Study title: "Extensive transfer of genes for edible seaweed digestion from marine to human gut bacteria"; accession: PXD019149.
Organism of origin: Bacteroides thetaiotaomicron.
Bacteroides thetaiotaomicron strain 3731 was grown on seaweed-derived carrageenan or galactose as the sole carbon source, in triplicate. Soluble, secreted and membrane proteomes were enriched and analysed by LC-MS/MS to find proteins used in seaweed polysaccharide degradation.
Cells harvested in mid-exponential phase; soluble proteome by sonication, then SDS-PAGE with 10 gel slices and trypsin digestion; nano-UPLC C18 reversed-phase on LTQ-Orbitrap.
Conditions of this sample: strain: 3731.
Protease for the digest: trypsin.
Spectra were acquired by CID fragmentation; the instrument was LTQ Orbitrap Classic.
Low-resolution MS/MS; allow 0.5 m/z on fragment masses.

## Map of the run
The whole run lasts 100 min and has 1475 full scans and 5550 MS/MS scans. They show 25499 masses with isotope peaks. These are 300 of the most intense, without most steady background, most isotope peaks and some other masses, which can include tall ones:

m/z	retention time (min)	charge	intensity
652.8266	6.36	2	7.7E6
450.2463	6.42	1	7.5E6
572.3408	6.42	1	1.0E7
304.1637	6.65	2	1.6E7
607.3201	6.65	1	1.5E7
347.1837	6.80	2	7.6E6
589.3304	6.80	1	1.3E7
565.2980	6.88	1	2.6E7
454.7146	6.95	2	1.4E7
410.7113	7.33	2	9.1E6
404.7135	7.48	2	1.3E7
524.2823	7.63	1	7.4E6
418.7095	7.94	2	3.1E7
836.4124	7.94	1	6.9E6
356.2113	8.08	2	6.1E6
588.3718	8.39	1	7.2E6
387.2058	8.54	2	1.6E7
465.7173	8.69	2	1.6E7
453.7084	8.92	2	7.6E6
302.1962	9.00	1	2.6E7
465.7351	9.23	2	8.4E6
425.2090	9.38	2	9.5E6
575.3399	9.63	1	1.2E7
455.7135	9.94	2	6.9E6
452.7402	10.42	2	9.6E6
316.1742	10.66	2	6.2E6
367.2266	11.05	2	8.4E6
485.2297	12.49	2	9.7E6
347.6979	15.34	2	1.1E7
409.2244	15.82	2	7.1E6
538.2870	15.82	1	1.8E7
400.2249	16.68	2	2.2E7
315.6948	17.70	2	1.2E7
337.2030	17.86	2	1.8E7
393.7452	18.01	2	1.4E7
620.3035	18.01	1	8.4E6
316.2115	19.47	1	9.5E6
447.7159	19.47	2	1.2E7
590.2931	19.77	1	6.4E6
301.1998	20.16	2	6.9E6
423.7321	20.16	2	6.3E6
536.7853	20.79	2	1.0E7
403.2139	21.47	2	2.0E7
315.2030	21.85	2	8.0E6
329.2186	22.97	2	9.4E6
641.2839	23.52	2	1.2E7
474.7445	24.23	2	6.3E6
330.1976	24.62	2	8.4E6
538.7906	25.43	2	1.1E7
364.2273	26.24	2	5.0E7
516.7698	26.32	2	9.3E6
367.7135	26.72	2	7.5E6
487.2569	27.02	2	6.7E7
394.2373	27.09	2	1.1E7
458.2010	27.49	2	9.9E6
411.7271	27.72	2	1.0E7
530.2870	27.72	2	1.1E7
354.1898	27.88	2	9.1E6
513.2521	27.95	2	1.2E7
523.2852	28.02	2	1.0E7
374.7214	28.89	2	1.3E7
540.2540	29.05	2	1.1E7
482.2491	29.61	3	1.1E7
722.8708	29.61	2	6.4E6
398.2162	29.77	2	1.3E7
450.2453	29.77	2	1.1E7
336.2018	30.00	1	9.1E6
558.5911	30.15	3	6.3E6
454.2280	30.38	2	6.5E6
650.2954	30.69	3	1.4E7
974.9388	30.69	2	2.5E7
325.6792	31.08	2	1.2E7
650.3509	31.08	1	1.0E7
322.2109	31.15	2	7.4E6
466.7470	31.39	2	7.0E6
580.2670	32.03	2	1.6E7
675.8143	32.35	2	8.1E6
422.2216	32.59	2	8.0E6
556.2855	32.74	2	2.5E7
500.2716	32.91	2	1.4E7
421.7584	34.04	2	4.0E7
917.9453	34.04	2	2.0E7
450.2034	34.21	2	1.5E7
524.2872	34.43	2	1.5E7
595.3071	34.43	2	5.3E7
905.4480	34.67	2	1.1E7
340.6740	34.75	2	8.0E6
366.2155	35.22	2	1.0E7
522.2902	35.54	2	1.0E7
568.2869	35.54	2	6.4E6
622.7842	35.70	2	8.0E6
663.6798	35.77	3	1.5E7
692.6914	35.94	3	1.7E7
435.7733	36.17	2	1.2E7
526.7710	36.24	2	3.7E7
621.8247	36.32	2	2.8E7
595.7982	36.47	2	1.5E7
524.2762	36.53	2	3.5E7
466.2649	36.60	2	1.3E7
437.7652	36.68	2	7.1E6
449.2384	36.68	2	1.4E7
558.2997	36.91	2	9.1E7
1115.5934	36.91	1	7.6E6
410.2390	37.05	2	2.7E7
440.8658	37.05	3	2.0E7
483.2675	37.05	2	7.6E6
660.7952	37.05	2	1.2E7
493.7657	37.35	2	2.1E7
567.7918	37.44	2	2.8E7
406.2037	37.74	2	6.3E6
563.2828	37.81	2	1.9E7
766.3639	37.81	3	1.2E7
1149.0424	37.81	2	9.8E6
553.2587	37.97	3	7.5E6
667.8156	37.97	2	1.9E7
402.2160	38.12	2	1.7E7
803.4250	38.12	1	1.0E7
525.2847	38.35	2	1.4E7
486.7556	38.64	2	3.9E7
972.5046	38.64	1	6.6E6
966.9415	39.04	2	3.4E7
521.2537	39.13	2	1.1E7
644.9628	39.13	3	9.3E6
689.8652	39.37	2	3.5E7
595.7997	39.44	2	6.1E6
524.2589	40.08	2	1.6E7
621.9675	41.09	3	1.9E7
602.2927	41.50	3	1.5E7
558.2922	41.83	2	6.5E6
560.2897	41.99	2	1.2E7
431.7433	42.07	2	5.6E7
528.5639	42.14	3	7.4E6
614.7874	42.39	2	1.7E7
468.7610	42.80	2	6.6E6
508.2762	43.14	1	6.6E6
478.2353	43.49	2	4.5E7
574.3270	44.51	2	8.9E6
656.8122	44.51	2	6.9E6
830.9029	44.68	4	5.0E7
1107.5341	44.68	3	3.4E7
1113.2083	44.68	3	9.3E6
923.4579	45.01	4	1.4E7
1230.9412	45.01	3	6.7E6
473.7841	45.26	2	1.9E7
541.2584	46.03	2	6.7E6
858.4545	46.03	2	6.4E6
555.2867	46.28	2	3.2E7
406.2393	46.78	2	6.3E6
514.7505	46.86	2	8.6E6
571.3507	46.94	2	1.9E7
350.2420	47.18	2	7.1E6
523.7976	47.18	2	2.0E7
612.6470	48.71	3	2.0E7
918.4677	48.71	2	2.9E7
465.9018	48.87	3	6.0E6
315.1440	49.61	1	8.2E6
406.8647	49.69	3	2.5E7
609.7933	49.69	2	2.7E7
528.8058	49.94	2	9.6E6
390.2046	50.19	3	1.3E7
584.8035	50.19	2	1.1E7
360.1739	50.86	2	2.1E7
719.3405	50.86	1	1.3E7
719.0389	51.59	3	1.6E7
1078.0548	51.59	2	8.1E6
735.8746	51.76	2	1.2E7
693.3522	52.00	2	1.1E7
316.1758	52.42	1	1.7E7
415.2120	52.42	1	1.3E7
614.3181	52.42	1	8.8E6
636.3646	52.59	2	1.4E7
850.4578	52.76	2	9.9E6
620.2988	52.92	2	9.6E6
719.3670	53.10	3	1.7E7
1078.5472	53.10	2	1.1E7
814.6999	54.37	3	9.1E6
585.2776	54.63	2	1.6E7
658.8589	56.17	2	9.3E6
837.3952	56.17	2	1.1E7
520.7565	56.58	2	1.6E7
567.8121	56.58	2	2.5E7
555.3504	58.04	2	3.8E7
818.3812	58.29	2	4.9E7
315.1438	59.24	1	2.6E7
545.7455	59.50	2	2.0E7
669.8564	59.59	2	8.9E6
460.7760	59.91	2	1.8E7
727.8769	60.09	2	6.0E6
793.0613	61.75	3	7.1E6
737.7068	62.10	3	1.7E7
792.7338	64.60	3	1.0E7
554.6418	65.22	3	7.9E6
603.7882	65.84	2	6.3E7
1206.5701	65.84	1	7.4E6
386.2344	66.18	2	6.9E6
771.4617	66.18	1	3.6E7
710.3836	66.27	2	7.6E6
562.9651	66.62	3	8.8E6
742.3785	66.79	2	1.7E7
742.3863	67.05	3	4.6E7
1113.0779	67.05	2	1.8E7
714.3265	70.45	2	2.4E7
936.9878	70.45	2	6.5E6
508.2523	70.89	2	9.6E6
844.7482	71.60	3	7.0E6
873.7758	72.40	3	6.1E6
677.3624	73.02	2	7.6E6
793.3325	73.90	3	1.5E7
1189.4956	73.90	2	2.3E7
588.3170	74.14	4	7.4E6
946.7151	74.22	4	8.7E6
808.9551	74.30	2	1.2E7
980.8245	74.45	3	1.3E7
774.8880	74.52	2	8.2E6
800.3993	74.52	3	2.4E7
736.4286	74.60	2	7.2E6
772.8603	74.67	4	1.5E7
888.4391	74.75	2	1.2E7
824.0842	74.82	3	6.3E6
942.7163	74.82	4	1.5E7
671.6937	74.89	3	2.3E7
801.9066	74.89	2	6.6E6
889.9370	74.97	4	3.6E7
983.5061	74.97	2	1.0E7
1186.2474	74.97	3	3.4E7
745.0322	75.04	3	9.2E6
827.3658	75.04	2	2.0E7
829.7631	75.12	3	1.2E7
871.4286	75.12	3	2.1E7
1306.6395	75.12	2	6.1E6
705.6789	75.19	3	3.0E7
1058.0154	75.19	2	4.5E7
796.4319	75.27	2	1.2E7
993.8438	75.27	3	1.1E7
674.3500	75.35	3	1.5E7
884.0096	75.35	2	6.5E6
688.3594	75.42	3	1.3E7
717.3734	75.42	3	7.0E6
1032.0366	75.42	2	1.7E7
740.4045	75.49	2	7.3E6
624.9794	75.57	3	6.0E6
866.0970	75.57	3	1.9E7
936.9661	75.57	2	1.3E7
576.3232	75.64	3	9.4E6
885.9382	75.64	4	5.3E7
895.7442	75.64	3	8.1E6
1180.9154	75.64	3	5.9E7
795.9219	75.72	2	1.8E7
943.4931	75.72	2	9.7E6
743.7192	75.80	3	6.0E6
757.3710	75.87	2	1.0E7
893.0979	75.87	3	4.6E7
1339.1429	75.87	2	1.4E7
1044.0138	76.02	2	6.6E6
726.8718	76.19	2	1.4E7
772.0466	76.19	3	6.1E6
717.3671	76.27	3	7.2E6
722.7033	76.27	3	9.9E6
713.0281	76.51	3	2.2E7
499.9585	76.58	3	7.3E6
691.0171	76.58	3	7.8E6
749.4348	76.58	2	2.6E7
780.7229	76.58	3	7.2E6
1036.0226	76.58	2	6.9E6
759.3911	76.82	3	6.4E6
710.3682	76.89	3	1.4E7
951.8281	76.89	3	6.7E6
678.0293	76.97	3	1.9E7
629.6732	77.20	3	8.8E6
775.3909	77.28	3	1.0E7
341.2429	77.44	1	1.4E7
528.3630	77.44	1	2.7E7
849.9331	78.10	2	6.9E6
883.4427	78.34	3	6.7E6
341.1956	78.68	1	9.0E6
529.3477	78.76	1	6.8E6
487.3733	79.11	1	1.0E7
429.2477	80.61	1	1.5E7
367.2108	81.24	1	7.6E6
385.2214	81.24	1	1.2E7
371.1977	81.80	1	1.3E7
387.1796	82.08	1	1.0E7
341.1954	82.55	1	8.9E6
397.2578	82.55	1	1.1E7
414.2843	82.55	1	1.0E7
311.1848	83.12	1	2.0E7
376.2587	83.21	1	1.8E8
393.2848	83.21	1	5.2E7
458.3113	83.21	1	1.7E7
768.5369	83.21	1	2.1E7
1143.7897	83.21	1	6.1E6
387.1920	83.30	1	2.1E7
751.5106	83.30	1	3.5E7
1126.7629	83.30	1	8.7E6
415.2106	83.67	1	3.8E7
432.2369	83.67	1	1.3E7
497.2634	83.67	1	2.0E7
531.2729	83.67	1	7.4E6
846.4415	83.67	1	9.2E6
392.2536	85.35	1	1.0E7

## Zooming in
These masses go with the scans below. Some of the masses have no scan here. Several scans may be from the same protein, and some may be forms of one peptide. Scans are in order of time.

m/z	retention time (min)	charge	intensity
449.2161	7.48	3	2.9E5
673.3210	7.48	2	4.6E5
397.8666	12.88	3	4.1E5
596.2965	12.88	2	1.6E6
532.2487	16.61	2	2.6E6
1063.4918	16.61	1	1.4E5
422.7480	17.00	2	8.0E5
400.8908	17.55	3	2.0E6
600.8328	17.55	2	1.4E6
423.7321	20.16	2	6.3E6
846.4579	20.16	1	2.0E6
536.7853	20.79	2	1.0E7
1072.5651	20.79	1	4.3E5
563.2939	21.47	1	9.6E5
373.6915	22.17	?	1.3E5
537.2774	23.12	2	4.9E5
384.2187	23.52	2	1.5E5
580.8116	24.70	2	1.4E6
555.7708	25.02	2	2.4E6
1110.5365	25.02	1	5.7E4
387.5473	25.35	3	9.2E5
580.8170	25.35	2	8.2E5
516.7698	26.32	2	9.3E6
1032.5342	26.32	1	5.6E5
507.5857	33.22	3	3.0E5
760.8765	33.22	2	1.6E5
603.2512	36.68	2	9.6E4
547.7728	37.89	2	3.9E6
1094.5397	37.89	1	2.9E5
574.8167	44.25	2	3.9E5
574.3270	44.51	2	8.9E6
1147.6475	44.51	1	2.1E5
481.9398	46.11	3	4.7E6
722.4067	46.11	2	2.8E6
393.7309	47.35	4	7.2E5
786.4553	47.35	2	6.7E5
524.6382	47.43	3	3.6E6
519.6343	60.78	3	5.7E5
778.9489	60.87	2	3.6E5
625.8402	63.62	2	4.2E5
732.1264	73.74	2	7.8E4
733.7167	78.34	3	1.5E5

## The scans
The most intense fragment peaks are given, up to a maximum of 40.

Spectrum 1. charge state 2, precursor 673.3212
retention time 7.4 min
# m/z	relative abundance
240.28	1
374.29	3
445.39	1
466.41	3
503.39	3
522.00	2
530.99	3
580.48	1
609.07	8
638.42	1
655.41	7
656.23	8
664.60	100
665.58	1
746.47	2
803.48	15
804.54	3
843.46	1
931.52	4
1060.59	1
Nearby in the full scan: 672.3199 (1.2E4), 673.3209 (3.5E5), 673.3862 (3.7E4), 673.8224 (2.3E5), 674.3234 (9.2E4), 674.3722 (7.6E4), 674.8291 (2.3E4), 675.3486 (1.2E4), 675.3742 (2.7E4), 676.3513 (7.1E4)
Assigned peaks: 374.29 y3 +AQR, 503.39 y4 +E, 746.47 y6 +NE, 803.48 y7 +G, 931.52 y8 +K, 466.41 y8++, 1060.59 y9 +E, 530.99 y9++, 609.07 y11++ +GV, 843.46 b8, 664.60 parent-H2O++, 804.54 y7 isotope
Peptide call: EGVEKGNEEAQR, near certain, 99%

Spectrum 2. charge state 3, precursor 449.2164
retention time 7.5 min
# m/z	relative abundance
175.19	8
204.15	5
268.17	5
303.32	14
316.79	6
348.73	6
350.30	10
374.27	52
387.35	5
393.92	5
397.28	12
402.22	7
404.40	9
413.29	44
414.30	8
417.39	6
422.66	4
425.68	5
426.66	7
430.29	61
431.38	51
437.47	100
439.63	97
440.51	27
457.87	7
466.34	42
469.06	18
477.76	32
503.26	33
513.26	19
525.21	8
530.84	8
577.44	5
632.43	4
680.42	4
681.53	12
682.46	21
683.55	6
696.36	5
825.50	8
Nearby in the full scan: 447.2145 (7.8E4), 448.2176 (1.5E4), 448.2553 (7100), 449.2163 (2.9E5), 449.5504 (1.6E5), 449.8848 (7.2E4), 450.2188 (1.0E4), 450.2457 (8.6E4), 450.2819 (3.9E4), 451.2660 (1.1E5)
The same neutral mass as scan 1, in a different charge state and at about the same time. The peaks in common include that scan's y3, y4, y8++ and y9++.
Assigned peaks: 175.19 y1 +R, 303.32 y2 +Q, 374.27 y3 +A, 503.26 y4 +E, 632.43 y5 +E, 316.79 y5++, 402.22 y7++ +GN, 466.34 y8++ +K, 530.84 y9++ +E, 268.17 b3-H2O, 397.28 b4-H2O, 696.36 b7-H2O, 825.50 b8-H2O, 413.29 b8-H2O++, 477.76 b9-H2O++, 513.26 b10-H2O++, 577.44 b11-H2O++
Peptide call: EGVEKGNEEAQR, near certain, 99%

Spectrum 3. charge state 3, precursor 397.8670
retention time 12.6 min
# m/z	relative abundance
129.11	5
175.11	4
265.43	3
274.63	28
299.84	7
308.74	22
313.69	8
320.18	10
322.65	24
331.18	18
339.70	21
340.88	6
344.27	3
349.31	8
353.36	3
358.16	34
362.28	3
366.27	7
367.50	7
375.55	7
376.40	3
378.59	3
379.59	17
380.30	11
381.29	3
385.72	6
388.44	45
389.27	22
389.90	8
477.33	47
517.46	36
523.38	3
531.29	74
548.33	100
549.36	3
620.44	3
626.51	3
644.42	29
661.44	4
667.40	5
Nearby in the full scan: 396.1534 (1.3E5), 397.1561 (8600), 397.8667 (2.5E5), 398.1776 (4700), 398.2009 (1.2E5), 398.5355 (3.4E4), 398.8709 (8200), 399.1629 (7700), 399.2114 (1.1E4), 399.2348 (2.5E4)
Assigned peaks: 362.28 y3 +NTK, 477.33 y4 +D, 548.33 y5 +A, 274.63 y5++, 661.44 y6 +L, 331.18 y6++, 531.29 b5, 644.42 b6 +L, 358.16 b7++ +A, 344.27 y3-H2O, 313.69 b6-H2O++, 549.36 y5 isotope
Peptide call: KSADELADNTK, near certain, 99%

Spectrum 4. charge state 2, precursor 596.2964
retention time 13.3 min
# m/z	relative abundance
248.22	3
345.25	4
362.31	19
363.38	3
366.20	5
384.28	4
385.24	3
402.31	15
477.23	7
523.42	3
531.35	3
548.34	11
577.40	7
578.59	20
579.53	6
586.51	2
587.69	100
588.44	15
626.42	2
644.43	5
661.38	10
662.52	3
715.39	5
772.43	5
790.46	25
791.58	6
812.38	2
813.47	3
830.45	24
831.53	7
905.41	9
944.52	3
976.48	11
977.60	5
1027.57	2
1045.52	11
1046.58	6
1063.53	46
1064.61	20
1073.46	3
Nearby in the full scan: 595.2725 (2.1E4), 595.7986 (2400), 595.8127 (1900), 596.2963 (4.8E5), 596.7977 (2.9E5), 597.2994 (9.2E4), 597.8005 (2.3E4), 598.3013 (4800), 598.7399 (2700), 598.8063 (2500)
Same neutral mass as scan 3, in a different charge state. Recurring here: scan 3's y3, y4, y5 and y6.
Assigned peaks: 248.22 y2 +TK, 362.31 y3 +N, 477.23 y4 +D, 548.34 y5 +A, 661.38 y6 +L, 790.46 y7 +E, 905.41 y8 +D, 976.48 y9 +A, 1063.53 y10 +S, 402.31 b4, 715.39 b7 +ELA, 830.45 b8 +D, 944.52 b9 +N, 1045.52 b10 +T, 345.25 y3-NH3, 772.43 y7-H2O, 384.28 b4-H2O, 626.42 b6-H2O, 812.38 b8-H2O, 813.47 b8-NH3, 1027.57 b10-H2O, 587.69 parent-H2O++, 363.38 y3 isotope, 662.52 y6 isotope, 791.58 y7 isotope, 831.53 b8 isotope, 977.60 y9 isotope, 1064.61 y10 isotope
Peptide call: KSADELADNTK, near certain, 99%

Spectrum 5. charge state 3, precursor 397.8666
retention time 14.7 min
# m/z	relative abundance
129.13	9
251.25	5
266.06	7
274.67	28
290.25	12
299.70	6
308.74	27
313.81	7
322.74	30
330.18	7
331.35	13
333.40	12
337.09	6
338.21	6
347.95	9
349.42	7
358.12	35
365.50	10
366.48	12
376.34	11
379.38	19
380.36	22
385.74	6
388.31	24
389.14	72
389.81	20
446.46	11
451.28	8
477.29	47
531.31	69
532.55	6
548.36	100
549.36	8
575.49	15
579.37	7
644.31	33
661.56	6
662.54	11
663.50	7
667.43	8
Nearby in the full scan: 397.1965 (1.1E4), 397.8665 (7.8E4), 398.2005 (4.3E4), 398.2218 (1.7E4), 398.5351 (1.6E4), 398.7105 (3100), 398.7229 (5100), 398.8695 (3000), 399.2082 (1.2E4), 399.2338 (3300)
Same neutral mass as scan 4, in a different charge state. Recurring here: scan 4's y4, y5 and y6.
Assigned peaks: 477.29 y4, 548.36 y5 +A, 274.67 y5++, 661.56 y6 +L, 331.35 y6++, 531.31 b5, 644.31 b6 +L, 322.74 b6++, 358.12 b7++ +A, 129.13 y1-H2O, 313.81 b6-H2O++, 549.36 y5 isotope
Peptide call: KSADELADNTK, very likely, 90%

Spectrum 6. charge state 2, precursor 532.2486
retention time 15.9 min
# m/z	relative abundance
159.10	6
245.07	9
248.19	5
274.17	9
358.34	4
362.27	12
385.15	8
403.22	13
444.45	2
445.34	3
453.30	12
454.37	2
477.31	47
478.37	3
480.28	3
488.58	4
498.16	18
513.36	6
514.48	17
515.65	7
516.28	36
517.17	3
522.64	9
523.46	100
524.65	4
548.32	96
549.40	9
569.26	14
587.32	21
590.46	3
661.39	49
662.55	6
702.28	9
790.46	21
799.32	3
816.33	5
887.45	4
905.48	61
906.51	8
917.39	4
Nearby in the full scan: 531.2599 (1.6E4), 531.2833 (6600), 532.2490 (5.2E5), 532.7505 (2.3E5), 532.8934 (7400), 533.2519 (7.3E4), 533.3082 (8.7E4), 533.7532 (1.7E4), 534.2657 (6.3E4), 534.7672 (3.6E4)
Compared with scan 5, the neutral mass is about 128.10 Da lighter. Shared peaks include scan 5's y4, y5 and y6. Moved by the same mass: that scan's b5 to 403.22 (b4 here), b6 to 516.28 (b5 here).
Assigned peaks: 248.19 y2 +TK, 362.27 y3 +N, 477.31 y4 +D, 548.32 y5 +A, 661.39 y6 +L, 790.46 y7 +E, 905.48 y8 +D, 453.30 y8++, 159.10 b2 +SA, 274.17 b3 +D, 403.22 b4 +E, 516.28 b5 +L, 587.32 b6 +A, 702.28 b7 +D, 816.33 b8 +N, 917.39 b9 +T, 887.45 y8-H2O, 385.15 b4-H2O, 569.26 b6-H2O, 799.32 b8-NH3, 523.46 parent-H2O++, 478.37 y4 isotope, 517.17 b5 isotope, 549.40 y5 isotope, 662.55 y6 isotope, 906.51 y8 isotope
Peptide call: SADELADNTK, near certain, 99%

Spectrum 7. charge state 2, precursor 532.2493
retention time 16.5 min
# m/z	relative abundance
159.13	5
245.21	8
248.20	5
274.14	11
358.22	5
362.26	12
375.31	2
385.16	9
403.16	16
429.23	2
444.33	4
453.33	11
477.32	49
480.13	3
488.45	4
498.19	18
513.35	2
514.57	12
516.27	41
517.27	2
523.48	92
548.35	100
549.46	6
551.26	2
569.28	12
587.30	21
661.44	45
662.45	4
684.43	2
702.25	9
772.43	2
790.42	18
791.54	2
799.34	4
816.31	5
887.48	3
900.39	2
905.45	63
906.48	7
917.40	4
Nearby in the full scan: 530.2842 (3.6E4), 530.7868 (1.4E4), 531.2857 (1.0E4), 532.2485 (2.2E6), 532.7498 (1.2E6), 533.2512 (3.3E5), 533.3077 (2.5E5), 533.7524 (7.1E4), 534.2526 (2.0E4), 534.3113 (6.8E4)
The same precursor as scan 6. The peaks in common include that scan's y2, y3, y4, y5, y6, y7, y8 and y8++.
Assigned peaks: 248.20 y2 +TK, 362.26 y3 +N, 477.32 y4 +D, 548.35 y5 +A, 661.44 y6 +L, 790.42 y7 +E, 905.45 y8 +D, 453.33 y8++, 159.13 b2 +SA, 274.14 b3 +D, 403.16 b4 +E, 516.27 b5 +L, 587.30 b6 +A, 702.25 b7 +D, 816.31 b8 +N, 917.40 b9 +T, 772.43 y7-H2O, 887.48 y8-H2O, 444.33 y8-H2O++, 385.16 b4-H2O, 498.19 b5-H2O, 569.28 b6-H2O, 799.34 b8-NH3, 900.39 b9-NH3, 375.31 a4, 523.48 parent-H2O++, 517.27 b5 isotope, 549.46 y5 isotope, 662.45 y6 isotope, 791.54 y7 isotope, 906.48 y8 isotope
Peptide call: SADELADNTK, near certain, 99%

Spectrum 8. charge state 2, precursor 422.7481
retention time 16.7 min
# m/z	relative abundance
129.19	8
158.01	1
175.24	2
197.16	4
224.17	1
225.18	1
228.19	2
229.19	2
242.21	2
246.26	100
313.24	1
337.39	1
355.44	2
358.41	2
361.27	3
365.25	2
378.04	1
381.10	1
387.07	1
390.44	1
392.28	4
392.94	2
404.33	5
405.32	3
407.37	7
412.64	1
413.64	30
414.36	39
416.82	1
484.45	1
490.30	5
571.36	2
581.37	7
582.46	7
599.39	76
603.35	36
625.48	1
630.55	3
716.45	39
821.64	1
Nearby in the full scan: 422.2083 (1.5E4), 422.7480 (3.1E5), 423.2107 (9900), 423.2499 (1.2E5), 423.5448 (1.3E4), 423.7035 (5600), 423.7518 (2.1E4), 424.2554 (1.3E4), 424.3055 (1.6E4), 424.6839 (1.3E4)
Assigned peaks: 246.26 y2 +AR, 361.27 y3 +D, 490.30 y4 +E, 603.35 y5 +I, 716.45 y6 +I, 242.21 b2 +KI, 355.44 b3 +I, 599.39 b5 +ED, 229.19 y2-NH3, 581.37 b5-H2O, 413.64 parent-H2O++
Peptide call: KIIEDAR, near certain, 99%

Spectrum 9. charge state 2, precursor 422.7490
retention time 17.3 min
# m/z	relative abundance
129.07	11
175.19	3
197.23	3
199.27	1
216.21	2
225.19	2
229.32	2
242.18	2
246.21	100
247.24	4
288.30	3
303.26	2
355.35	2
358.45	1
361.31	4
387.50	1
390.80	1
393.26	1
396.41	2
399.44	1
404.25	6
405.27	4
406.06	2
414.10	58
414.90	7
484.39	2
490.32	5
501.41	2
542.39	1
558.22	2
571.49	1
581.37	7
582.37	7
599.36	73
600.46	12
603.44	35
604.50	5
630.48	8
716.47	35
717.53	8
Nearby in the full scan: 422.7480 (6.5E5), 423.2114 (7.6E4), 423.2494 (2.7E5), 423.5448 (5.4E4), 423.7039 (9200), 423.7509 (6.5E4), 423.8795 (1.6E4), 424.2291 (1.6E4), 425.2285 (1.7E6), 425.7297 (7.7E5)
Same precursor as scan 8. Shared peaks include that scan's b3, b5, y2, y3, y4, y5 and y6.
Assigned peaks: 175.19 y1 +R, 246.21 y2 +A, 361.31 y3 +D, 490.32 y4 +E, 603.44 y5 +I, 716.47 y6 +I, 355.35 b3 +KII, 484.39 b4 +E, 599.36 b5 +D, 581.37 b5-H2O, 582.37 b5-NH3, 414.10 parent-H2O++, 600.46 b5 isotope, 604.50 y5 isotope, 717.53 y6 isotope
Peptide call: KIIEDAR, near certain, 99%

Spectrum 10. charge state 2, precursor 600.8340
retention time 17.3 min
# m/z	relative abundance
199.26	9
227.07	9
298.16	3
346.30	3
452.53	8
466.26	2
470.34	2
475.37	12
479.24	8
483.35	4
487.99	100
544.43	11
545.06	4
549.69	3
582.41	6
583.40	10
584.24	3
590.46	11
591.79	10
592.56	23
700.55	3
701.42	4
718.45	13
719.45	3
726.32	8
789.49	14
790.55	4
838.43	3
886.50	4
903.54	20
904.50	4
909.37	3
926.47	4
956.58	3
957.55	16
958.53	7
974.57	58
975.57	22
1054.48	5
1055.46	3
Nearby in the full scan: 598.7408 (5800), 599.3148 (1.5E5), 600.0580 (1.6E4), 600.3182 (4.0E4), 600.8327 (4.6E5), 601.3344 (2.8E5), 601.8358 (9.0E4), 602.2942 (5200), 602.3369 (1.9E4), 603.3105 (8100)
Assigned peaks: 346.30 y3 +AKK, 475.37 y4 +E, 590.46 y5 +D, 718.45 y6 +Q, 789.49 y7 +A, 903.54 y8 +N, 452.53 y8++, 974.57 y9 +A, 487.99 y9++, 544.43 y10++ +I, 227.07 b2 +LI, 298.16 b3 +A, 483.35 b5 +NA, 726.32 b7 +QD, 926.47 b9 +EA, 1054.48 b10 +K, 700.55 y6-H2O, 701.42 y6-NH3, 886.50 y8-NH3, 956.58 y9-H2O, 957.55 y9-NH3, 466.26 b5-NH3, 838.43 b8-NH3, 199.26 a2, 583.40 a6, 591.79 parent-H2O++, 719.45 y6 isotope, 790.55 y7 isotope, 904.50 y8 isotope, 958.53 y9-NH3 isotope, 975.57 y9 isotope, 1055.46 b10 isotope
Peptide call: LIANAQDEAKK, near certain, 99%

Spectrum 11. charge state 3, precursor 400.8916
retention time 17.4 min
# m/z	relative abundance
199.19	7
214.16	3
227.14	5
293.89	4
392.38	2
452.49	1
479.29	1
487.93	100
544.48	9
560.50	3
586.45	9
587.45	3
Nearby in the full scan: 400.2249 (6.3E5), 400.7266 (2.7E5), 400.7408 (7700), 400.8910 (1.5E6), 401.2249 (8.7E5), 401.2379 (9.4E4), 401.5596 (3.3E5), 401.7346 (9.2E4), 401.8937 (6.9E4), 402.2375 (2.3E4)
Same neutral mass as scan 10, in a different charge state and at about the same time. Recurring here: scan 10's b2, y9++ and y10++.
Assigned peaks: 487.93 y9++, 544.48 y10++ +I, 227.14 b2 +LI, 199.19 a2
Peptide call: LIANAQDEAKK, very likely, 90%

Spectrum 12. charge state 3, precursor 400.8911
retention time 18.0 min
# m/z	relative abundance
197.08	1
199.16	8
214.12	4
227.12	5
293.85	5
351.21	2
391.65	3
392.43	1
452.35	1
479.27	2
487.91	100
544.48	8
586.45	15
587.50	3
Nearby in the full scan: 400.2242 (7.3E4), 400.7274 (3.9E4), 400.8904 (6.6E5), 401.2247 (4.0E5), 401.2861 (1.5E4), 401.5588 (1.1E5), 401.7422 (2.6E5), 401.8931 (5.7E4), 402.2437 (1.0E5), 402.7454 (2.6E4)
Same precursor as scan 11. Recurring here: scan 11's b2, y9++ and y10++.
Assigned peaks: 487.91 y9++, 544.48 y10++ +I, 227.12 b2 +LI, 199.16 a2
Peptide call: LIANAQDEAKK, very likely, 90%

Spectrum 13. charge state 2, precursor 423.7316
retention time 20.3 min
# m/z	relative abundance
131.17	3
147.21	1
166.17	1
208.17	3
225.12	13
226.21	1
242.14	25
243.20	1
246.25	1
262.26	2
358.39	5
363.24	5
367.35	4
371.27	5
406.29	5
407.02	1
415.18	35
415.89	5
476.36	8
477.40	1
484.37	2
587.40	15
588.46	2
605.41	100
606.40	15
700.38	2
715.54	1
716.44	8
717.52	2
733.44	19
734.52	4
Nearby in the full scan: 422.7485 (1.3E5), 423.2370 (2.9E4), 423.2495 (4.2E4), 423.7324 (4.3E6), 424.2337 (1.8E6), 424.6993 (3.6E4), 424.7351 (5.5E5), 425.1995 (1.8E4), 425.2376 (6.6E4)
Assigned peaks: 147.21 y1 +K, 262.26 y2 +D, 363.24 y3 +T, 476.36 y4 +L, 605.41 y5 +E, 733.44 y6 +Q, 367.35 y6++, 242.14 b2 +IQ, 371.27 b3 +E, 484.37 b4 +L, 700.38 b6 +TD, 587.40 y5-H2O, 716.44 y6-NH3, 358.39 y6-H2O++, 225.12 b2-NH3, 415.18 parent-H2O++, 477.40 y4 isotope, 606.40 y5 isotope, 717.52 y6-NH3 isotope, 734.52 y6 isotope
Peptide call: IQELTDK, near certain, 99%

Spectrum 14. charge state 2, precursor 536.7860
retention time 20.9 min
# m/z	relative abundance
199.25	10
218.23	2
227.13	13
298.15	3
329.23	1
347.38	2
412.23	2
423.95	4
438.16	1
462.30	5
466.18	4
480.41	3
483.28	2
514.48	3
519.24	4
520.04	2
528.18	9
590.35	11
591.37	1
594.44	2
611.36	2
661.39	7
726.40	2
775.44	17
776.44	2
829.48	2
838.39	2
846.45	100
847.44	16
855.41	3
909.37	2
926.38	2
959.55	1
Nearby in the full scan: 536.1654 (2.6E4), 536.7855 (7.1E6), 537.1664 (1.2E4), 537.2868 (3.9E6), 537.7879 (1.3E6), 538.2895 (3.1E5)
Compared with scan 12, this peptide measures about 128.09 Da lighter. Shared peaks include that scan's b2. Shifted by that mass, divided by the ion's charge: scan 12's y9++ to 423.95 (y8++ here), y10++ to 480.41 (y9++ here).
Assigned peaks: 218.23 y2 +AK, 462.30 y4 +DE, 590.35 y5 +Q, 661.39 y6 +A, 775.44 y7 +N, 846.45 y8 +A, 423.95 y8++, 480.41 y9++ +I, 227.13 b2 +LI, 298.15 b3 +A, 483.28 b5 +NA, 611.36 b6 +Q, 726.40 b7 +D, 855.41 b8 +E, 329.23 y3-H2O, 829.48 y8-NH3, 466.18 b5-NH3, 838.39 b8-NH3, 199.25 a2, 591.37 y5 isotope, 776.44 y7 isotope, 847.44 y8 isotope
Peptide call: LIANAQDEAK, near certain, 99%

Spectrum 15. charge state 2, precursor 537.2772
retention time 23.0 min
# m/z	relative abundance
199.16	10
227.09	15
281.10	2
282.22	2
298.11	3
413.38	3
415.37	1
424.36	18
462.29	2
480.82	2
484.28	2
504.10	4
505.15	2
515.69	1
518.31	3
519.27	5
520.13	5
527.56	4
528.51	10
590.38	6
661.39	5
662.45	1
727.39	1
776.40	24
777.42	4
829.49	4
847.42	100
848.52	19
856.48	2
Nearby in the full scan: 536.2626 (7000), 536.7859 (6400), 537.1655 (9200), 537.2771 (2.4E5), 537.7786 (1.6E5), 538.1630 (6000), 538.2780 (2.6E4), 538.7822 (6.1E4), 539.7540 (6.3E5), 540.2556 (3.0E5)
Compared with scan 14, the neutral mass is about 0.98 Da heavier. Shared peaks include scan 14's b2, y4, y5, y6 and y8++.
Assigned peaks: 462.29 y4, 590.38 y5 +Q, 661.39 y6 +A, 776.40 y7 +N[+0.9840], 847.42 y8 +A, 424.36 y8++, 227.09 b2 +LI, 413.38 b4 +AN[+0.9840], 484.28 b5 +A, 727.39 b7 +QD, 856.48 b8 +E, 829.49 y8-H2O, 199.16 a2, 528.51 parent-H2O++, 662.45 y6 isotope, 777.42 y7 isotope, 848.52 y8 isotope
Peptide call: LIAN[+0.9840]AQDEAK, near certain, 99%

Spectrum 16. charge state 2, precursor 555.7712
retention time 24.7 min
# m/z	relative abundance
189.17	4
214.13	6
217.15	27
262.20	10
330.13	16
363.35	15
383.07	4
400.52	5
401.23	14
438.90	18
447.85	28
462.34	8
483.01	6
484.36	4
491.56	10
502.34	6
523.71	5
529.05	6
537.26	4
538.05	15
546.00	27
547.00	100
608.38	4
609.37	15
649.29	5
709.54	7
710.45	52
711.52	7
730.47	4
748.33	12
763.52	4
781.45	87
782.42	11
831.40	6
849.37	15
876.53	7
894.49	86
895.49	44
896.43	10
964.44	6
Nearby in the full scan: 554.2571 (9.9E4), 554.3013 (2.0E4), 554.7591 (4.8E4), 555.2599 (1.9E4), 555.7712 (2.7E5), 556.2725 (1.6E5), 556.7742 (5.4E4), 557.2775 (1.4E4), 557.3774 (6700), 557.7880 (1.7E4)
Assigned peaks: 262.20 y2 +DK, 363.35 y3 +T, 462.34 y4 +V, 609.37 y5 +M[+15.9949], 710.45 y6 +T, 781.45 y7 +A, 894.49 y8 +I, 447.85 y8++, 217.15 b2 +SE, 330.13 b3 +I, 401.23 b4 +A, 502.34 b5 +T, 649.29 b6 +M[+15.9949], 748.33 b7 +V, 849.37 b8 +T, 964.44 b9 +D, 763.52 y7-H2O, 876.53 y8-H2O, 438.90 y8-H2O++, 484.36 b5-H2O, 730.47 b7-H2O, 831.40 b8-H2O, 189.17 a2, 547.00 parent-H2O++, 711.52 y6 isotope, 782.42 y7 isotope, 895.49 y8 isotope
Peptide call: SEIATM[+15.9949]VTDK, near certain, 99%

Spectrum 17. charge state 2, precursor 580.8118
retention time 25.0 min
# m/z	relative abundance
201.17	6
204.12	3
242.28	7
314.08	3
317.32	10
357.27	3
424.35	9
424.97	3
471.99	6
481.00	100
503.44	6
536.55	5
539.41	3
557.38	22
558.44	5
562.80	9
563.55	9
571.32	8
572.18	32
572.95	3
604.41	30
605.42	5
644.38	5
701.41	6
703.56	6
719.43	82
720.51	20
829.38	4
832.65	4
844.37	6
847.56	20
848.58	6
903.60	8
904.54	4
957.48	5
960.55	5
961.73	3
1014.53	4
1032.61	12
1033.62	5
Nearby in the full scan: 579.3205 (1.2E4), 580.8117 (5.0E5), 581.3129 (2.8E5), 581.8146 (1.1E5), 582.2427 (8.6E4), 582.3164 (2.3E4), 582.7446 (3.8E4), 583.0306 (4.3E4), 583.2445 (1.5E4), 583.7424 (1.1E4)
Assigned peaks: nothing assigned
Peptide call: none found

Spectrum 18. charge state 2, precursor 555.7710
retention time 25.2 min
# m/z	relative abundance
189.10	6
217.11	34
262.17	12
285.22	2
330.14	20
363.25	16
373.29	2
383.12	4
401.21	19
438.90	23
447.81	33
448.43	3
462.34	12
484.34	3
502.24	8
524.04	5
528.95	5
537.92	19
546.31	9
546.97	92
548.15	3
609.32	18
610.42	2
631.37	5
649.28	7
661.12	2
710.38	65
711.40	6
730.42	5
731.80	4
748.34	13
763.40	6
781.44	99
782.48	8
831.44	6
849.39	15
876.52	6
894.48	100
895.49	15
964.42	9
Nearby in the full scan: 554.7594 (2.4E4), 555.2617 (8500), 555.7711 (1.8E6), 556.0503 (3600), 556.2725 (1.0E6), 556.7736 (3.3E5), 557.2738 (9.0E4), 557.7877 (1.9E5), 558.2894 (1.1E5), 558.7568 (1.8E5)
The same precursor as scan 16. Recurring here: that scan's y2, y3, y4, y5, y6, y7, y8 and y8++.
Assigned peaks: 262.17 y2 +DK, 363.25 y3 +T, 462.34 y4 +V, 609.32 y5 +M[+15.9949], 710.38 y6 +T, 781.44 y7 +A, 894.48 y8 +I, 447.81 y8++, 217.11 b2 +SE, 330.14 b3 +I, 401.21 b4 +A, 502.24 b5 +T, 649.28 b6 +M[+15.9949], 748.34 b7 +V, 849.39 b8 +T, 964.42 b9 +D, 763.40 y7-H2O, 876.52 y8-H2O, 438.90 y8-H2O++, 383.12 b4-H2O, 484.34 b5-H2O, 631.37 b6-H2O, 730.42 b7-H2O, 831.44 b8-H2O, 189.10 a2, 373.29 a4, 546.97 parent-H2O++, 610.42 y5 isotope, 711.40 y6 isotope, 782.48 y7 isotope, 895.49 y8 isotope
Peptide call: SEIATM[+15.9949]VTDK, near certain, 99%

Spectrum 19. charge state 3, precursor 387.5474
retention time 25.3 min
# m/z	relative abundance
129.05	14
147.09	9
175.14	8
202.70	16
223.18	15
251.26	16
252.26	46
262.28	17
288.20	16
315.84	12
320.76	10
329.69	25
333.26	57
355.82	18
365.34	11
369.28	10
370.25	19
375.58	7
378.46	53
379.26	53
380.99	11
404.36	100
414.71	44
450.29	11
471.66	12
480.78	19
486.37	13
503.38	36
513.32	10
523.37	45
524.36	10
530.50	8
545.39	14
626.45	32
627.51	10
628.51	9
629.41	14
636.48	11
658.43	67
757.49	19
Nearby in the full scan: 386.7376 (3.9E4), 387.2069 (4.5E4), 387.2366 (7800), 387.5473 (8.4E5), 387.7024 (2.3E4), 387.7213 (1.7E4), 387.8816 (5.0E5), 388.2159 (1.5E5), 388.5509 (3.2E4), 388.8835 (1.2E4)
Assigned peaks: 175.14 y1 +R, 262.28 y2 +S, 333.26 y3 +A, 404.36 y4 +A, 202.70 y4++, 503.38 y5 +V, 252.26 y5++, 545.39 b5, 658.43 b6 +I, 329.69 b6++, 757.49 b7 +V, 414.71 b8++ +A, 450.29 b9++ +A, 486.37 y5-NH3, 320.76 b6-H2O++, 370.25 b7-H2O++
Peptide call: KEAESIVAASR, near certain, 99%

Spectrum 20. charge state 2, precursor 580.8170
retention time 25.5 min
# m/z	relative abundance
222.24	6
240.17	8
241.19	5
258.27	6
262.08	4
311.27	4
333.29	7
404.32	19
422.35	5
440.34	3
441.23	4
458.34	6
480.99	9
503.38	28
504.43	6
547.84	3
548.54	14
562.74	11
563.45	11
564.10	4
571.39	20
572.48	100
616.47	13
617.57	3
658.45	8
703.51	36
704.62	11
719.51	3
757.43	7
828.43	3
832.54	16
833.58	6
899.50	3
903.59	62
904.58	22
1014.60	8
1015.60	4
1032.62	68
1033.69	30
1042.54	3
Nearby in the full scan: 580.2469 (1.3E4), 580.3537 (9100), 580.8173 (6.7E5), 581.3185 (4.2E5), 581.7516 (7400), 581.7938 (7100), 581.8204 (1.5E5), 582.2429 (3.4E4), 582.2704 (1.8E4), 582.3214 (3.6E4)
Same neutral mass as scan 19, at another charge and at about the same time. The peaks in common include that scan's b6, b7, y3, y4 and y5.
Assigned peaks: 333.29 y3 +ASR, 404.32 y4 +A, 503.38 y5 +V, 616.47 y6 +I, 703.51 y7 +S, 832.54 y8 +E, 903.59 y9 +A, 1032.62 y10 +E, 258.27 b2 +KE, 458.34 b4 +AE, 658.45 b6 +SI, 757.43 b7 +V, 828.43 b8 +A, 899.50 b9 +A, 1014.60 y10-H2O, 240.17 b2-H2O, 311.27 b3-H2O, 440.34 b4-H2O, 441.23 b4-NH3, 504.43 y5 isotope, 617.57 y6 isotope, 704.62 y7 isotope, 833.58 y8 isotope, 904.58 y9 isotope, 1033.69 y10 isotope
Peptide call: KEAESIVAASR, near certain, 99%

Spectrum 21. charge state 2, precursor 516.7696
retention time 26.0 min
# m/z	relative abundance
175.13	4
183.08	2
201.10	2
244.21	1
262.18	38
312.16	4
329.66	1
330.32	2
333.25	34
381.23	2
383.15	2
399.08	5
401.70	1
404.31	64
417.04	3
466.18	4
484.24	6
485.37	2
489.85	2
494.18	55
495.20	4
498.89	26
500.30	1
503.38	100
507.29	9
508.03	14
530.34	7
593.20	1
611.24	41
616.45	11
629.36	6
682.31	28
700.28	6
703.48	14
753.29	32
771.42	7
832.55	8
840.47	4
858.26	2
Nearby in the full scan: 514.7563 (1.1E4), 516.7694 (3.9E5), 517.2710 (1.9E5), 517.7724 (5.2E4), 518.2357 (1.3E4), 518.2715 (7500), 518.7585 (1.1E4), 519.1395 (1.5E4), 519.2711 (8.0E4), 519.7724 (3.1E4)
Against scan 20, the neutral mass is about 128.09 Da lighter. Recurring here: scan 20's y3, y4, y5, y6, y7 and y8. Moved by the same mass: that scan's b6 to 530.34 (b5 here), b7 to 629.36 (b6 here), b8 to 700.28 (b7 here), b9 to 771.42 (b8 here).
Assigned peaks: 175.13 y1 +R, 262.18 y2 +S, 333.25 y3 +A, 404.31 y4 +A, 503.38 y5 +V, 616.45 y6 +I, 703.48 y7 +S, 832.55 y8 +E, 201.10 b2 +EA, 530.34 b5 +ESI, 629.36 b6 +V, 700.28 b7 +A, 771.42 b8 +A, 244.21 y2-H2O, 312.16 b3-H2O, 399.08 b4-H2O, 682.31 b7-H2O, 840.47 b9-H2O, 508.03 parent-H2O++
Peptide call: EAESIVAASR, near certain, 99%

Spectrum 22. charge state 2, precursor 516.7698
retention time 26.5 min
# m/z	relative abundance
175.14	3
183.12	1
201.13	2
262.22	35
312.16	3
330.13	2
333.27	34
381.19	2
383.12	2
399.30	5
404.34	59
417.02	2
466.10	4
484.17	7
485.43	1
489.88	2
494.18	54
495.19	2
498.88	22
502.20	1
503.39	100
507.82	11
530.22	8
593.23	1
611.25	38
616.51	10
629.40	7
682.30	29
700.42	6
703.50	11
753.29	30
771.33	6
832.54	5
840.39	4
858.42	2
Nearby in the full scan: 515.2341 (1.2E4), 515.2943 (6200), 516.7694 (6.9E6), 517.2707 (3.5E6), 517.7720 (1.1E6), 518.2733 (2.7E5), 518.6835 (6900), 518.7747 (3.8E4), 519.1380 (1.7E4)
The same precursor as scan 21. Shared peaks include that scan's y1, y2, y3, y4, y5, y6, y7 and y8.
Assigned peaks: 175.14 y1 +R, 262.22 y2 +S, 333.27 y3 +A, 404.34 y4 +A, 503.39 y5 +V, 616.51 y6 +I, 703.50 y7 +S, 832.54 y8 +E, 417.02 y8++, 201.13 b2 +EA, 330.13 b3 +E, 530.22 b5 +SI, 629.40 b6 +V, 700.42 b7 +A, 771.33 b8 +A, 858.42 b9 +S, 183.12 b2-H2O, 312.16 b3-H2O, 399.30 b4-H2O, 682.30 b7-H2O, 840.39 b9-H2O, 507.82 parent-H2O++
Peptide call: EAESIVAASR, near certain, 99%

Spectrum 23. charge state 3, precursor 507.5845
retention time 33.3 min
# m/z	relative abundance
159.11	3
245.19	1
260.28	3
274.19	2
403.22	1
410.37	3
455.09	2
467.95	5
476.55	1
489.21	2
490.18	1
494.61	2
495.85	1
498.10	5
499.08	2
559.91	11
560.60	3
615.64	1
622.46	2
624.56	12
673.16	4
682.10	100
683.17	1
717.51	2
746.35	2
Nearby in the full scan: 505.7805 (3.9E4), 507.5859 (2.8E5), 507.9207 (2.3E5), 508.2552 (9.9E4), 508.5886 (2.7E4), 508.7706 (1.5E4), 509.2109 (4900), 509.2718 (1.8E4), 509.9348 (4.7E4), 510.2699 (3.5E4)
Relative to scan 7, the neutral mass is about 457.25 Da heavier. Shared peaks include that scan's b2, b3 and b4. Moved by the same mass, divided by the ion's charge: scan 7's y8++ to 682.10 (y12++ here).
Assigned peaks: 260.28 y2 +LK, 410.37 y7++, 467.95 y8++ +D, 559.91 y10++ +LA, 624.56 y11++ +E, 682.10 y12++ +D, 455.09 y12+++, 159.11 b2 +SA, 274.19 b3 +D, 403.22 b4 +E
Peptide call: SADELADNTKSELK, near certain, 99%

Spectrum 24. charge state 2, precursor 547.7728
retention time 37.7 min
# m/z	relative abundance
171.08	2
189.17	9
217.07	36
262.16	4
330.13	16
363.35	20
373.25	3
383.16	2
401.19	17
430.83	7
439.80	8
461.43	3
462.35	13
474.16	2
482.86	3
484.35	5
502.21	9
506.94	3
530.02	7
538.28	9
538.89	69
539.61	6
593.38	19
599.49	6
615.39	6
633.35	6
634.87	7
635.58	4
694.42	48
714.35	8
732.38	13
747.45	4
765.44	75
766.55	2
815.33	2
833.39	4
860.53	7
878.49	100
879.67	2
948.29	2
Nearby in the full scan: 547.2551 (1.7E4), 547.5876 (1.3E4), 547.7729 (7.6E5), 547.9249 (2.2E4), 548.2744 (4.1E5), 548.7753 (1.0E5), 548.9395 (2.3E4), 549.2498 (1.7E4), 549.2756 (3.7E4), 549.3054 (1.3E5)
Relative to scan 18, the neutral mass is about 16.00 Da lighter. Shared peaks include scan 18's b2, b3, b4, b5, y2, y3 and y4. Moved by the same mass: scan 18's b6 to 633.35, b7 to 732.38, b8 to 833.39, y5 to 593.38, y6 to 694.42.
Assigned peaks: 262.16 y2 +DK, 363.35 y3 +T, 462.35 y4 +V, 593.38 y5 +M, 694.42 y6 +T, 765.44 y7 +A, 878.49 y8 +I, 439.80 y8++, 217.07 b2 +SE, 330.13 b3 +I, 401.19 b4 +A, 502.21 b5 +T, 633.35 b6 +M, 732.38 b7 +V, 833.39 b8 +T, 747.45 y7-H2O, 860.53 y8-H2O, 484.35 b5-H2O, 615.39 b6-H2O, 714.35 b7-H2O, 189.17 a2, 373.25 a4, 538.89 parent-H2O++, 766.55 y7 isotope, 879.67 y8 isotope
Peptide call: SEIATMVTDK, near certain, 99%

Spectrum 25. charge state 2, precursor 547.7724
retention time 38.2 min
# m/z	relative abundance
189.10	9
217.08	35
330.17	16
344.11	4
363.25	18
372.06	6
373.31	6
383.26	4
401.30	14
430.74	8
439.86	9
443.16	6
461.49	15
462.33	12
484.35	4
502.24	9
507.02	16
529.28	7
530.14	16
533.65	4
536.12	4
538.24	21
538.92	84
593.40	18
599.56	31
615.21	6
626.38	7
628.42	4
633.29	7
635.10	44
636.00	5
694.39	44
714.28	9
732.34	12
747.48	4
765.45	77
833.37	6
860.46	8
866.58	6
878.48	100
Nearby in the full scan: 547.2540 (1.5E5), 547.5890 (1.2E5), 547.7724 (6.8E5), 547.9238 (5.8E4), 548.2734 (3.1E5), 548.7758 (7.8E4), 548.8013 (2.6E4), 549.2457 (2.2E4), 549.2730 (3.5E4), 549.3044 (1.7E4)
The same precursor as scan 24. Shared peaks include that scan's b8, y3, y4, y5, y6, y7, y8 and y8++.
Assigned peaks: 363.25 y3 +TDK, 462.33 y4 +V, 593.40 y5 +M, 694.39 y6 +T, 765.45 y7 +A, 878.48 y8 +I, 439.86 y8++, 217.08 b2 +SE, 330.17 b3 +I, 401.30 b4 +A, 502.24 b5 +T, 633.29 b6 +M, 732.34 b7 +V, 833.37 b8 +T, 747.48 y7-H2O, 860.46 y8-H2O, 430.74 y8-H2O++, 484.35 b5-H2O, 189.10 a2, 538.92 parent-H2O++
Peptide call: SEIATMVTDK, near certain, 99%

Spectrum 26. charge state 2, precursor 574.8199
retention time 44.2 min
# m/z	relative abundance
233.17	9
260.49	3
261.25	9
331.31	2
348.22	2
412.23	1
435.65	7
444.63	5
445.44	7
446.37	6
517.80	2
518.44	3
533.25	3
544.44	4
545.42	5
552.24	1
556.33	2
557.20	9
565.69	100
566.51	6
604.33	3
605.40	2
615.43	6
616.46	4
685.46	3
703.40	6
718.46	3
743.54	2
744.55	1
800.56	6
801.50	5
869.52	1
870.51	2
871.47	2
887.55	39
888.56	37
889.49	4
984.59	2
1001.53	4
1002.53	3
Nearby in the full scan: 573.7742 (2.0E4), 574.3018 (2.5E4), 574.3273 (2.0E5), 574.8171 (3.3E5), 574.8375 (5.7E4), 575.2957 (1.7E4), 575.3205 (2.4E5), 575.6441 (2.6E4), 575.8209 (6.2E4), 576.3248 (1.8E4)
Assigned peaks: 331.31 y3 +ALK, 545.42 y5 +VN[+0.9840], 888.56 y9, 518.44 y10++ +F, 261.25 b2 +LF, 348.22 b3 +S, 533.25 b5 +GQ, 604.33 b6 +A, 703.40 b7 +V, 889.49 b9 +N[+0.9840]A, 1002.53 b10 +L, 870.51 y9-H2O, 685.46 b7-H2O, 800.56 b8-H2O, 984.59 b10-H2O, 233.17 a2, 565.69 parent-H2O++
Peptide call: LFSGQAVN[+0.9840]ALK, near certain, 98%

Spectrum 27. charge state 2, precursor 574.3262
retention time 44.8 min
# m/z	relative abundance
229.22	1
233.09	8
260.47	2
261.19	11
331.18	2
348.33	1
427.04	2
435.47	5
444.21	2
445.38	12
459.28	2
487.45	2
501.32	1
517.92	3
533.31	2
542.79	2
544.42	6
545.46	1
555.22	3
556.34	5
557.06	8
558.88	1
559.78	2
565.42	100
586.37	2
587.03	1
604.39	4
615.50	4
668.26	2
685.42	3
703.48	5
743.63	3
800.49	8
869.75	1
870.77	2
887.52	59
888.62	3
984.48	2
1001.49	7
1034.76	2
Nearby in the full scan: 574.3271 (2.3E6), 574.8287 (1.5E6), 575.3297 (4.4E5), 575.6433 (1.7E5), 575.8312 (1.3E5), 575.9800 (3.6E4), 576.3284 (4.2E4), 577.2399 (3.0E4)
Relative to scan 26, this peptide measures about 0.99 Da lighter. Shared peaks include scan 26's b2, b5, b6 and b7.
Assigned peaks: 445.38 y4, 544.42 y5 +V, 615.50 y6 +A, 743.63 y7 +Q, 800.49 y8 +G, 887.52 y9 +S, 517.92 y10++ +F, 261.19 b2 +LF, 533.31 b5 +SGQ, 604.39 b6 +A, 703.48 b7 +V, 1001.49 b10 +NAL, 435.47 y9-H2O++, 685.42 b7-H2O, 233.09 a2, 565.42 parent-H2O++, 545.46 y5 isotope
Peptide call: LFSGQAVNALK, near certain, 99%

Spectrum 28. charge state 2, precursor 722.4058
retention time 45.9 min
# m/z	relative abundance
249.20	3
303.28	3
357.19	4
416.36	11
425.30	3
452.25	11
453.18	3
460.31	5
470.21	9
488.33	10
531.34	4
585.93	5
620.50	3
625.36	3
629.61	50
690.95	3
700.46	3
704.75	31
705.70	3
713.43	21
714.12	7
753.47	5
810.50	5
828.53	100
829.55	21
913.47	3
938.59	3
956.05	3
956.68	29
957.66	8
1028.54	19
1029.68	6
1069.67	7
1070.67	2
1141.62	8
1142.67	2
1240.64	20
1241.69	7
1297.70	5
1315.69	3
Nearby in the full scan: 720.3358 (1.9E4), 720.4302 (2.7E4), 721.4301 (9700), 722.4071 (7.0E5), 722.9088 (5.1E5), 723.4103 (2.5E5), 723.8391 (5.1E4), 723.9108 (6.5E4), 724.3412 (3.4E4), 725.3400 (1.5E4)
Assigned peaks: 303.28 y3 +VGK, 416.36 y4 +L, 531.34 y5 +D, 828.53 y8 +PSI, 956.68 y9 +K, 1069.67 y10 +L, 585.93 y11++ +T, 629.61 y12++ +S, 488.33 b5, 913.47 b9, 1028.54 b10 +D, 1141.62 b11 +L, 1240.64 b12 +V, 1297.70 b13 +G, 810.50 y8-H2O, 938.59 y9-H2O, 357.19 b4-H2O, 470.21 b5-H2O, 460.31 a5, 829.55 y8 isotope, 957.66 y9 isotope, 1029.68 b10 isotope, 1070.67 y10 isotope, 1142.67 b11 isotope, 1241.69 b12 isotope
Peptide call: GESTLKPSIDLVGK, near certain, 99%

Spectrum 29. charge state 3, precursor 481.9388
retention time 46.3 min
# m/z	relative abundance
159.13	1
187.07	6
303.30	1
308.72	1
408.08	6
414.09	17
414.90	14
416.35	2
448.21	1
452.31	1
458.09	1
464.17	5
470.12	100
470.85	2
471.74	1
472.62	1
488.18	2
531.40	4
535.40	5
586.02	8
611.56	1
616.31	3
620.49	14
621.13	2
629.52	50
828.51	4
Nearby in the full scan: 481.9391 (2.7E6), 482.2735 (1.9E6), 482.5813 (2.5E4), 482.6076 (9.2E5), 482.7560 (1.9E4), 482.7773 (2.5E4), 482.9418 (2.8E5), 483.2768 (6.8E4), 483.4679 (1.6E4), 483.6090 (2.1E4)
The same neutral mass as scan 28, in a different charge state and at about the same time. Shared peaks include that scan's y4, y5, y8, y11++ and y12++.
Assigned peaks: 416.35 y4, 531.40 y5 +D, 828.51 y8 +PSI, 535.40 y10++ +LK, 586.02 y11++ +T, 629.52 y12++ +S, 187.07 b2 +GE, 616.31 b6, 620.49 y12-H2O++
Peptide call: GESTLKPSIDLVGK, near certain, 99%

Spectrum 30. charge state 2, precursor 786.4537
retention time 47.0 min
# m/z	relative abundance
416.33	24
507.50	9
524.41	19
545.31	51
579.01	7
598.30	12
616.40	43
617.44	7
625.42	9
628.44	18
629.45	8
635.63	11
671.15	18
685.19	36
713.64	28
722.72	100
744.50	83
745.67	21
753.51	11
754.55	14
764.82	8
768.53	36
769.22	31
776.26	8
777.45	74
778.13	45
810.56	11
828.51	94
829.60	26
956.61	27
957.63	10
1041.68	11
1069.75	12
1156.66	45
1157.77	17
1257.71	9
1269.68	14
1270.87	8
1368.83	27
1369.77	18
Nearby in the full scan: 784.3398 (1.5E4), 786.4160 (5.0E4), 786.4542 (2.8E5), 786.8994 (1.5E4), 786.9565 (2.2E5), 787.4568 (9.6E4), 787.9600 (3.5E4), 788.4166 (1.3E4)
Compared with scan 28, the neutral mass is about 128.10 Da heavier. The peaks in common include scan 28's y4, y8, y9 and y10. Moved by the same mass: that scan's b5 to 616.40 (b6 here), b9 to 1041.68 (b10 here), b10 to 1156.66 (b11 here), b11 to 1269.68 (b12 here), b12 to 1368.83 (b13 here).
Assigned peaks: 416.33 y4, 828.51 y8, 956.61 y9 +K, 1069.75 y10 +L, 1257.71 y12 +ST, 722.72 y14++ +GE, 616.40 b6, 744.50 b7 +K, 1041.68 b10 +PSI, 1156.66 b11 +D, 579.01 b11++, 1269.68 b12 +L, 635.63 b12++, 1368.83 b13 +V, 810.56 y8-H2O, 598.30 b6-H2O, 685.19 b13++ or y13-H2O++, 713.64 b14++ or y14-H2O++, 777.45 parent-H2O++, 617.44 b6 isotope, 745.67 b7 isotope, 829.60 y8 isotope, 957.63 y9 isotope, 1157.77 b11 isotope, 1270.87 b12 isotope
Peptide call: KGESTLKPSIDLVGK, near certain, 99%

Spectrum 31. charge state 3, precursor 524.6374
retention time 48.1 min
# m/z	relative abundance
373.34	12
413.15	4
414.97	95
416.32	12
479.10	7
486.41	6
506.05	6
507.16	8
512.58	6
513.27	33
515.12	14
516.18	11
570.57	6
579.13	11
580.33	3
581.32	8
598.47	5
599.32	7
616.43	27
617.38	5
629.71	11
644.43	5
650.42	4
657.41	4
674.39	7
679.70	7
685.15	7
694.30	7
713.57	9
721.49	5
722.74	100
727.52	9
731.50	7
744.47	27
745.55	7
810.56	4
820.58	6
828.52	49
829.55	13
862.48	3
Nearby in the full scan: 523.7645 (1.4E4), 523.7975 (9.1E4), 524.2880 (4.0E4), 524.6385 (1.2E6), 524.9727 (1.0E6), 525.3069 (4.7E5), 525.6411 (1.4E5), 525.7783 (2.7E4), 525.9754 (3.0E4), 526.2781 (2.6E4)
The same neutral mass as scan 30, in a different charge state. The peaks in common include that scan's b6, b7, b11++, y4, y8 and y14++.
Assigned peaks: 416.32 y4, 644.43 y6 +ID, 731.50 y7 +S, 828.52 y8 +P, 414.97 y8++, 629.71 y12++, 722.74 y14++ +GE, 616.43 b6, 744.47 b7 +K, 579.13 b11++, 599.32 b6-NH3, 713.57 b14++ or y14-H2O++, 617.38 b6 isotope, 745.55 b7 isotope, 829.55 y8 isotope
Peptide call: KGESTLKPSIDLVGK, near certain, 99%

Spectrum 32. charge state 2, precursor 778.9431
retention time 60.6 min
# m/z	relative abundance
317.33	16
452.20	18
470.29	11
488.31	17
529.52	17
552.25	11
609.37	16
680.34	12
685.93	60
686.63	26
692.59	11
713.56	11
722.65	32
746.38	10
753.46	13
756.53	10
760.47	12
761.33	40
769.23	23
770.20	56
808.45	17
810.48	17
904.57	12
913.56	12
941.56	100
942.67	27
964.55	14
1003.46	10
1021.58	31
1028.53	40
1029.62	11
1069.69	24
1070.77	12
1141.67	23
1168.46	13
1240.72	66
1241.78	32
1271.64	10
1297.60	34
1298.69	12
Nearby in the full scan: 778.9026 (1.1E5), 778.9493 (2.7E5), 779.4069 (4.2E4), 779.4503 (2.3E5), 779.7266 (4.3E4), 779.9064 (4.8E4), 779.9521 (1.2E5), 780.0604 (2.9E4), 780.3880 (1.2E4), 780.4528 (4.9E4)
Compared with scan 28, the neutral mass is about 113.07 Da heavier. The peaks in common include scan 28's b5, b9, b10, b11, b12 and b13. Shifted by that mass, divided by the ion's charge: that scan's y4 to 529.52 (y5 here), y8 to 941.56 (y9 here), y9 to 1069.69 (y10 here), y12++ to 685.93 (y13++ here).
Assigned peaks: 317.33 y3 +GKI, 529.52 y5 +LV, 941.56 y9, 1069.69 y10 +K, 685.93 y13++ +STL, 488.31 b5, 913.56 b9, 1028.53 b10 +D, 1141.67 b11 +L, 1240.72 b12 +V, 1297.60 b13 +G, 470.29 b5-H2O, 713.56 b7 or b14++, 770.20 parent-H2O++, 942.67 y9 isotope, 1029.62 b10 isotope, 1070.77 y10 isotope, 1241.78 b12 isotope, 1298.69 b13 isotope
Peptide call: GESTLKPSIDLVGKI, very likely, 90%

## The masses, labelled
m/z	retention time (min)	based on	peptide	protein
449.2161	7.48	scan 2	EGVEKGNEEAQR	ATP synthase subunit E (A0A0P0ETL4)
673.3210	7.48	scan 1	EGVEKGNEEAQR	ATP synthase subunit E (A0A0P0ETL4)
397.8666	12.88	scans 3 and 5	KSADELADNTK	ATP synthase subunit E (A0A0P0ETL4)
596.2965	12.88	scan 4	KSADELADNTK	ATP synthase subunit E (A0A0P0ETL4)
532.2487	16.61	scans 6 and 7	SADELADNTK	ATP synthase subunit E (A0A0P0ETL4)
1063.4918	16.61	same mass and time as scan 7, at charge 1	SADELADNTK	ATP synthase subunit E (A0A0P0ETL4)
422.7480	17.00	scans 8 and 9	KIIEDAR	ATP synthase subunit E (A0A0P0ETL4)
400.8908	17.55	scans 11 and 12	LIANAQDEAKK	ATP synthase subunit E (A0A0P0ETL4)
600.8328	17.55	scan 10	LIANAQDEAKK	ATP synthase subunit E (A0A0P0ETL4)
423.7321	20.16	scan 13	IQELTDK	ATP synthase subunit E (A0A0P0ETL4)
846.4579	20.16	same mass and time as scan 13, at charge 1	IQELTDK	ATP synthase subunit E (A0A0P0ETL4)
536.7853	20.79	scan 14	LIANAQDEAK	ATP synthase subunit E (A0A0P0ETL4)
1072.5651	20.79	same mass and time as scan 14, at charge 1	LIANAQDEAK	ATP synthase subunit E (A0A0P0ETL4)
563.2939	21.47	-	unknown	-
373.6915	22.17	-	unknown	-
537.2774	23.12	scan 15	LIAN[+0.9840]AQDEAK	ATP synthase subunit E (A0A0P0ETL4)
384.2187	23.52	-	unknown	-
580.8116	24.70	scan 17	unknown	-
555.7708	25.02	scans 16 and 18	SEIATM[+15.9949]VTDK	ATP synthase subunit E (A0A0P0ETL4)
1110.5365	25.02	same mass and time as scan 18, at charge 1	SEIATM[+15.9949]VTDK	ATP synthase subunit E (A0A0P0ETL4)
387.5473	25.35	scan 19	KEAESIVAASR	ATP synthase subunit E (A0A0P0ETL4)
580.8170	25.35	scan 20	KEAESIVAASR	ATP synthase subunit E (A0A0P0ETL4)
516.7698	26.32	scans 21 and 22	EAESIVAASR	ATP synthase subunit E (A0A0P0ETL4)
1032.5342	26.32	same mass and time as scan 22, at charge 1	EAESIVAASR	ATP synthase subunit E (A0A0P0ETL4)
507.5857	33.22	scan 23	SADELADNTKSELK	ATP synthase subunit E (A0A0P0ETL4)
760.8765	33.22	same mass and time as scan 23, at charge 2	SADELADNTKSELK	ATP synthase subunit E (A0A0P0ETL4)
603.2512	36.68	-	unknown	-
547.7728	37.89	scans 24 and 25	SEIATMVTDK	ATP synthase subunit E (A0A0P0ETL4)
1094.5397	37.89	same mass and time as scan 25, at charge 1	SEIATMVTDK	ATP synthase subunit E (A0A0P0ETL4)
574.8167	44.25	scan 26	LFSGQAVN[+0.9840]ALK	ATP synthase subunit E (A0A0P0ETL4)
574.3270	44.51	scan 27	LFSGQAVNALK	ATP synthase subunit E (A0A0P0ETL4)
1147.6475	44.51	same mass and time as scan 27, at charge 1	LFSGQAVNALK	ATP synthase subunit E (A0A0P0ETL4)
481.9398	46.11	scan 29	GESTLKPSIDLVGK	Alkyl hydroperoxide reductase C (Q8A3Z2)
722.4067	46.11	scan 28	GESTLKPSIDLVGK	Alkyl hydroperoxide reductase C (Q8A3Z2)
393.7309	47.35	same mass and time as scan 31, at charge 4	KGESTLKPSIDLVGK	Alkyl hydroperoxide reductase C (Q8A3Z2)
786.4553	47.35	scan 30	KGESTLKPSIDLVGK	Alkyl hydroperoxide reductase C (Q8A3Z2)
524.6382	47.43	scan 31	KGESTLKPSIDLVGK	Alkyl hydroperoxide reductase C (Q8A3Z2)
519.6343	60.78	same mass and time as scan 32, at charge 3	GESTLKPSIDLVGKI	Alkyl hydroperoxide reductase C (Q8A3Z2)
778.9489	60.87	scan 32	GESTLKPSIDLVGKI	Alkyl hydroperoxide reductase C (Q8A3Z2)
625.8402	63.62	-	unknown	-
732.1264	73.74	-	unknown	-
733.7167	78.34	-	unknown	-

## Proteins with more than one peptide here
- Scans 1, 2, 3, 4, 5, 6, 7, 8, 9, 10, 11, 12, 13, 14, 15, 16, 18, 19, 20, 21, 22, 23, 24, 25, 26 and 27: 12 peptides of ATP synthase subunit E (BatF92_26370, A0A0P0ETL4). These scans cover residues 5-11 and 15-90 of its 196 residues.
- Scans 28, 29, 30, 31 and 32: 3 peptides of Alkyl hydroperoxide reductase C (BT_2812, Q8A3Z2). These scans cover residues 173-188 of its 188 residues.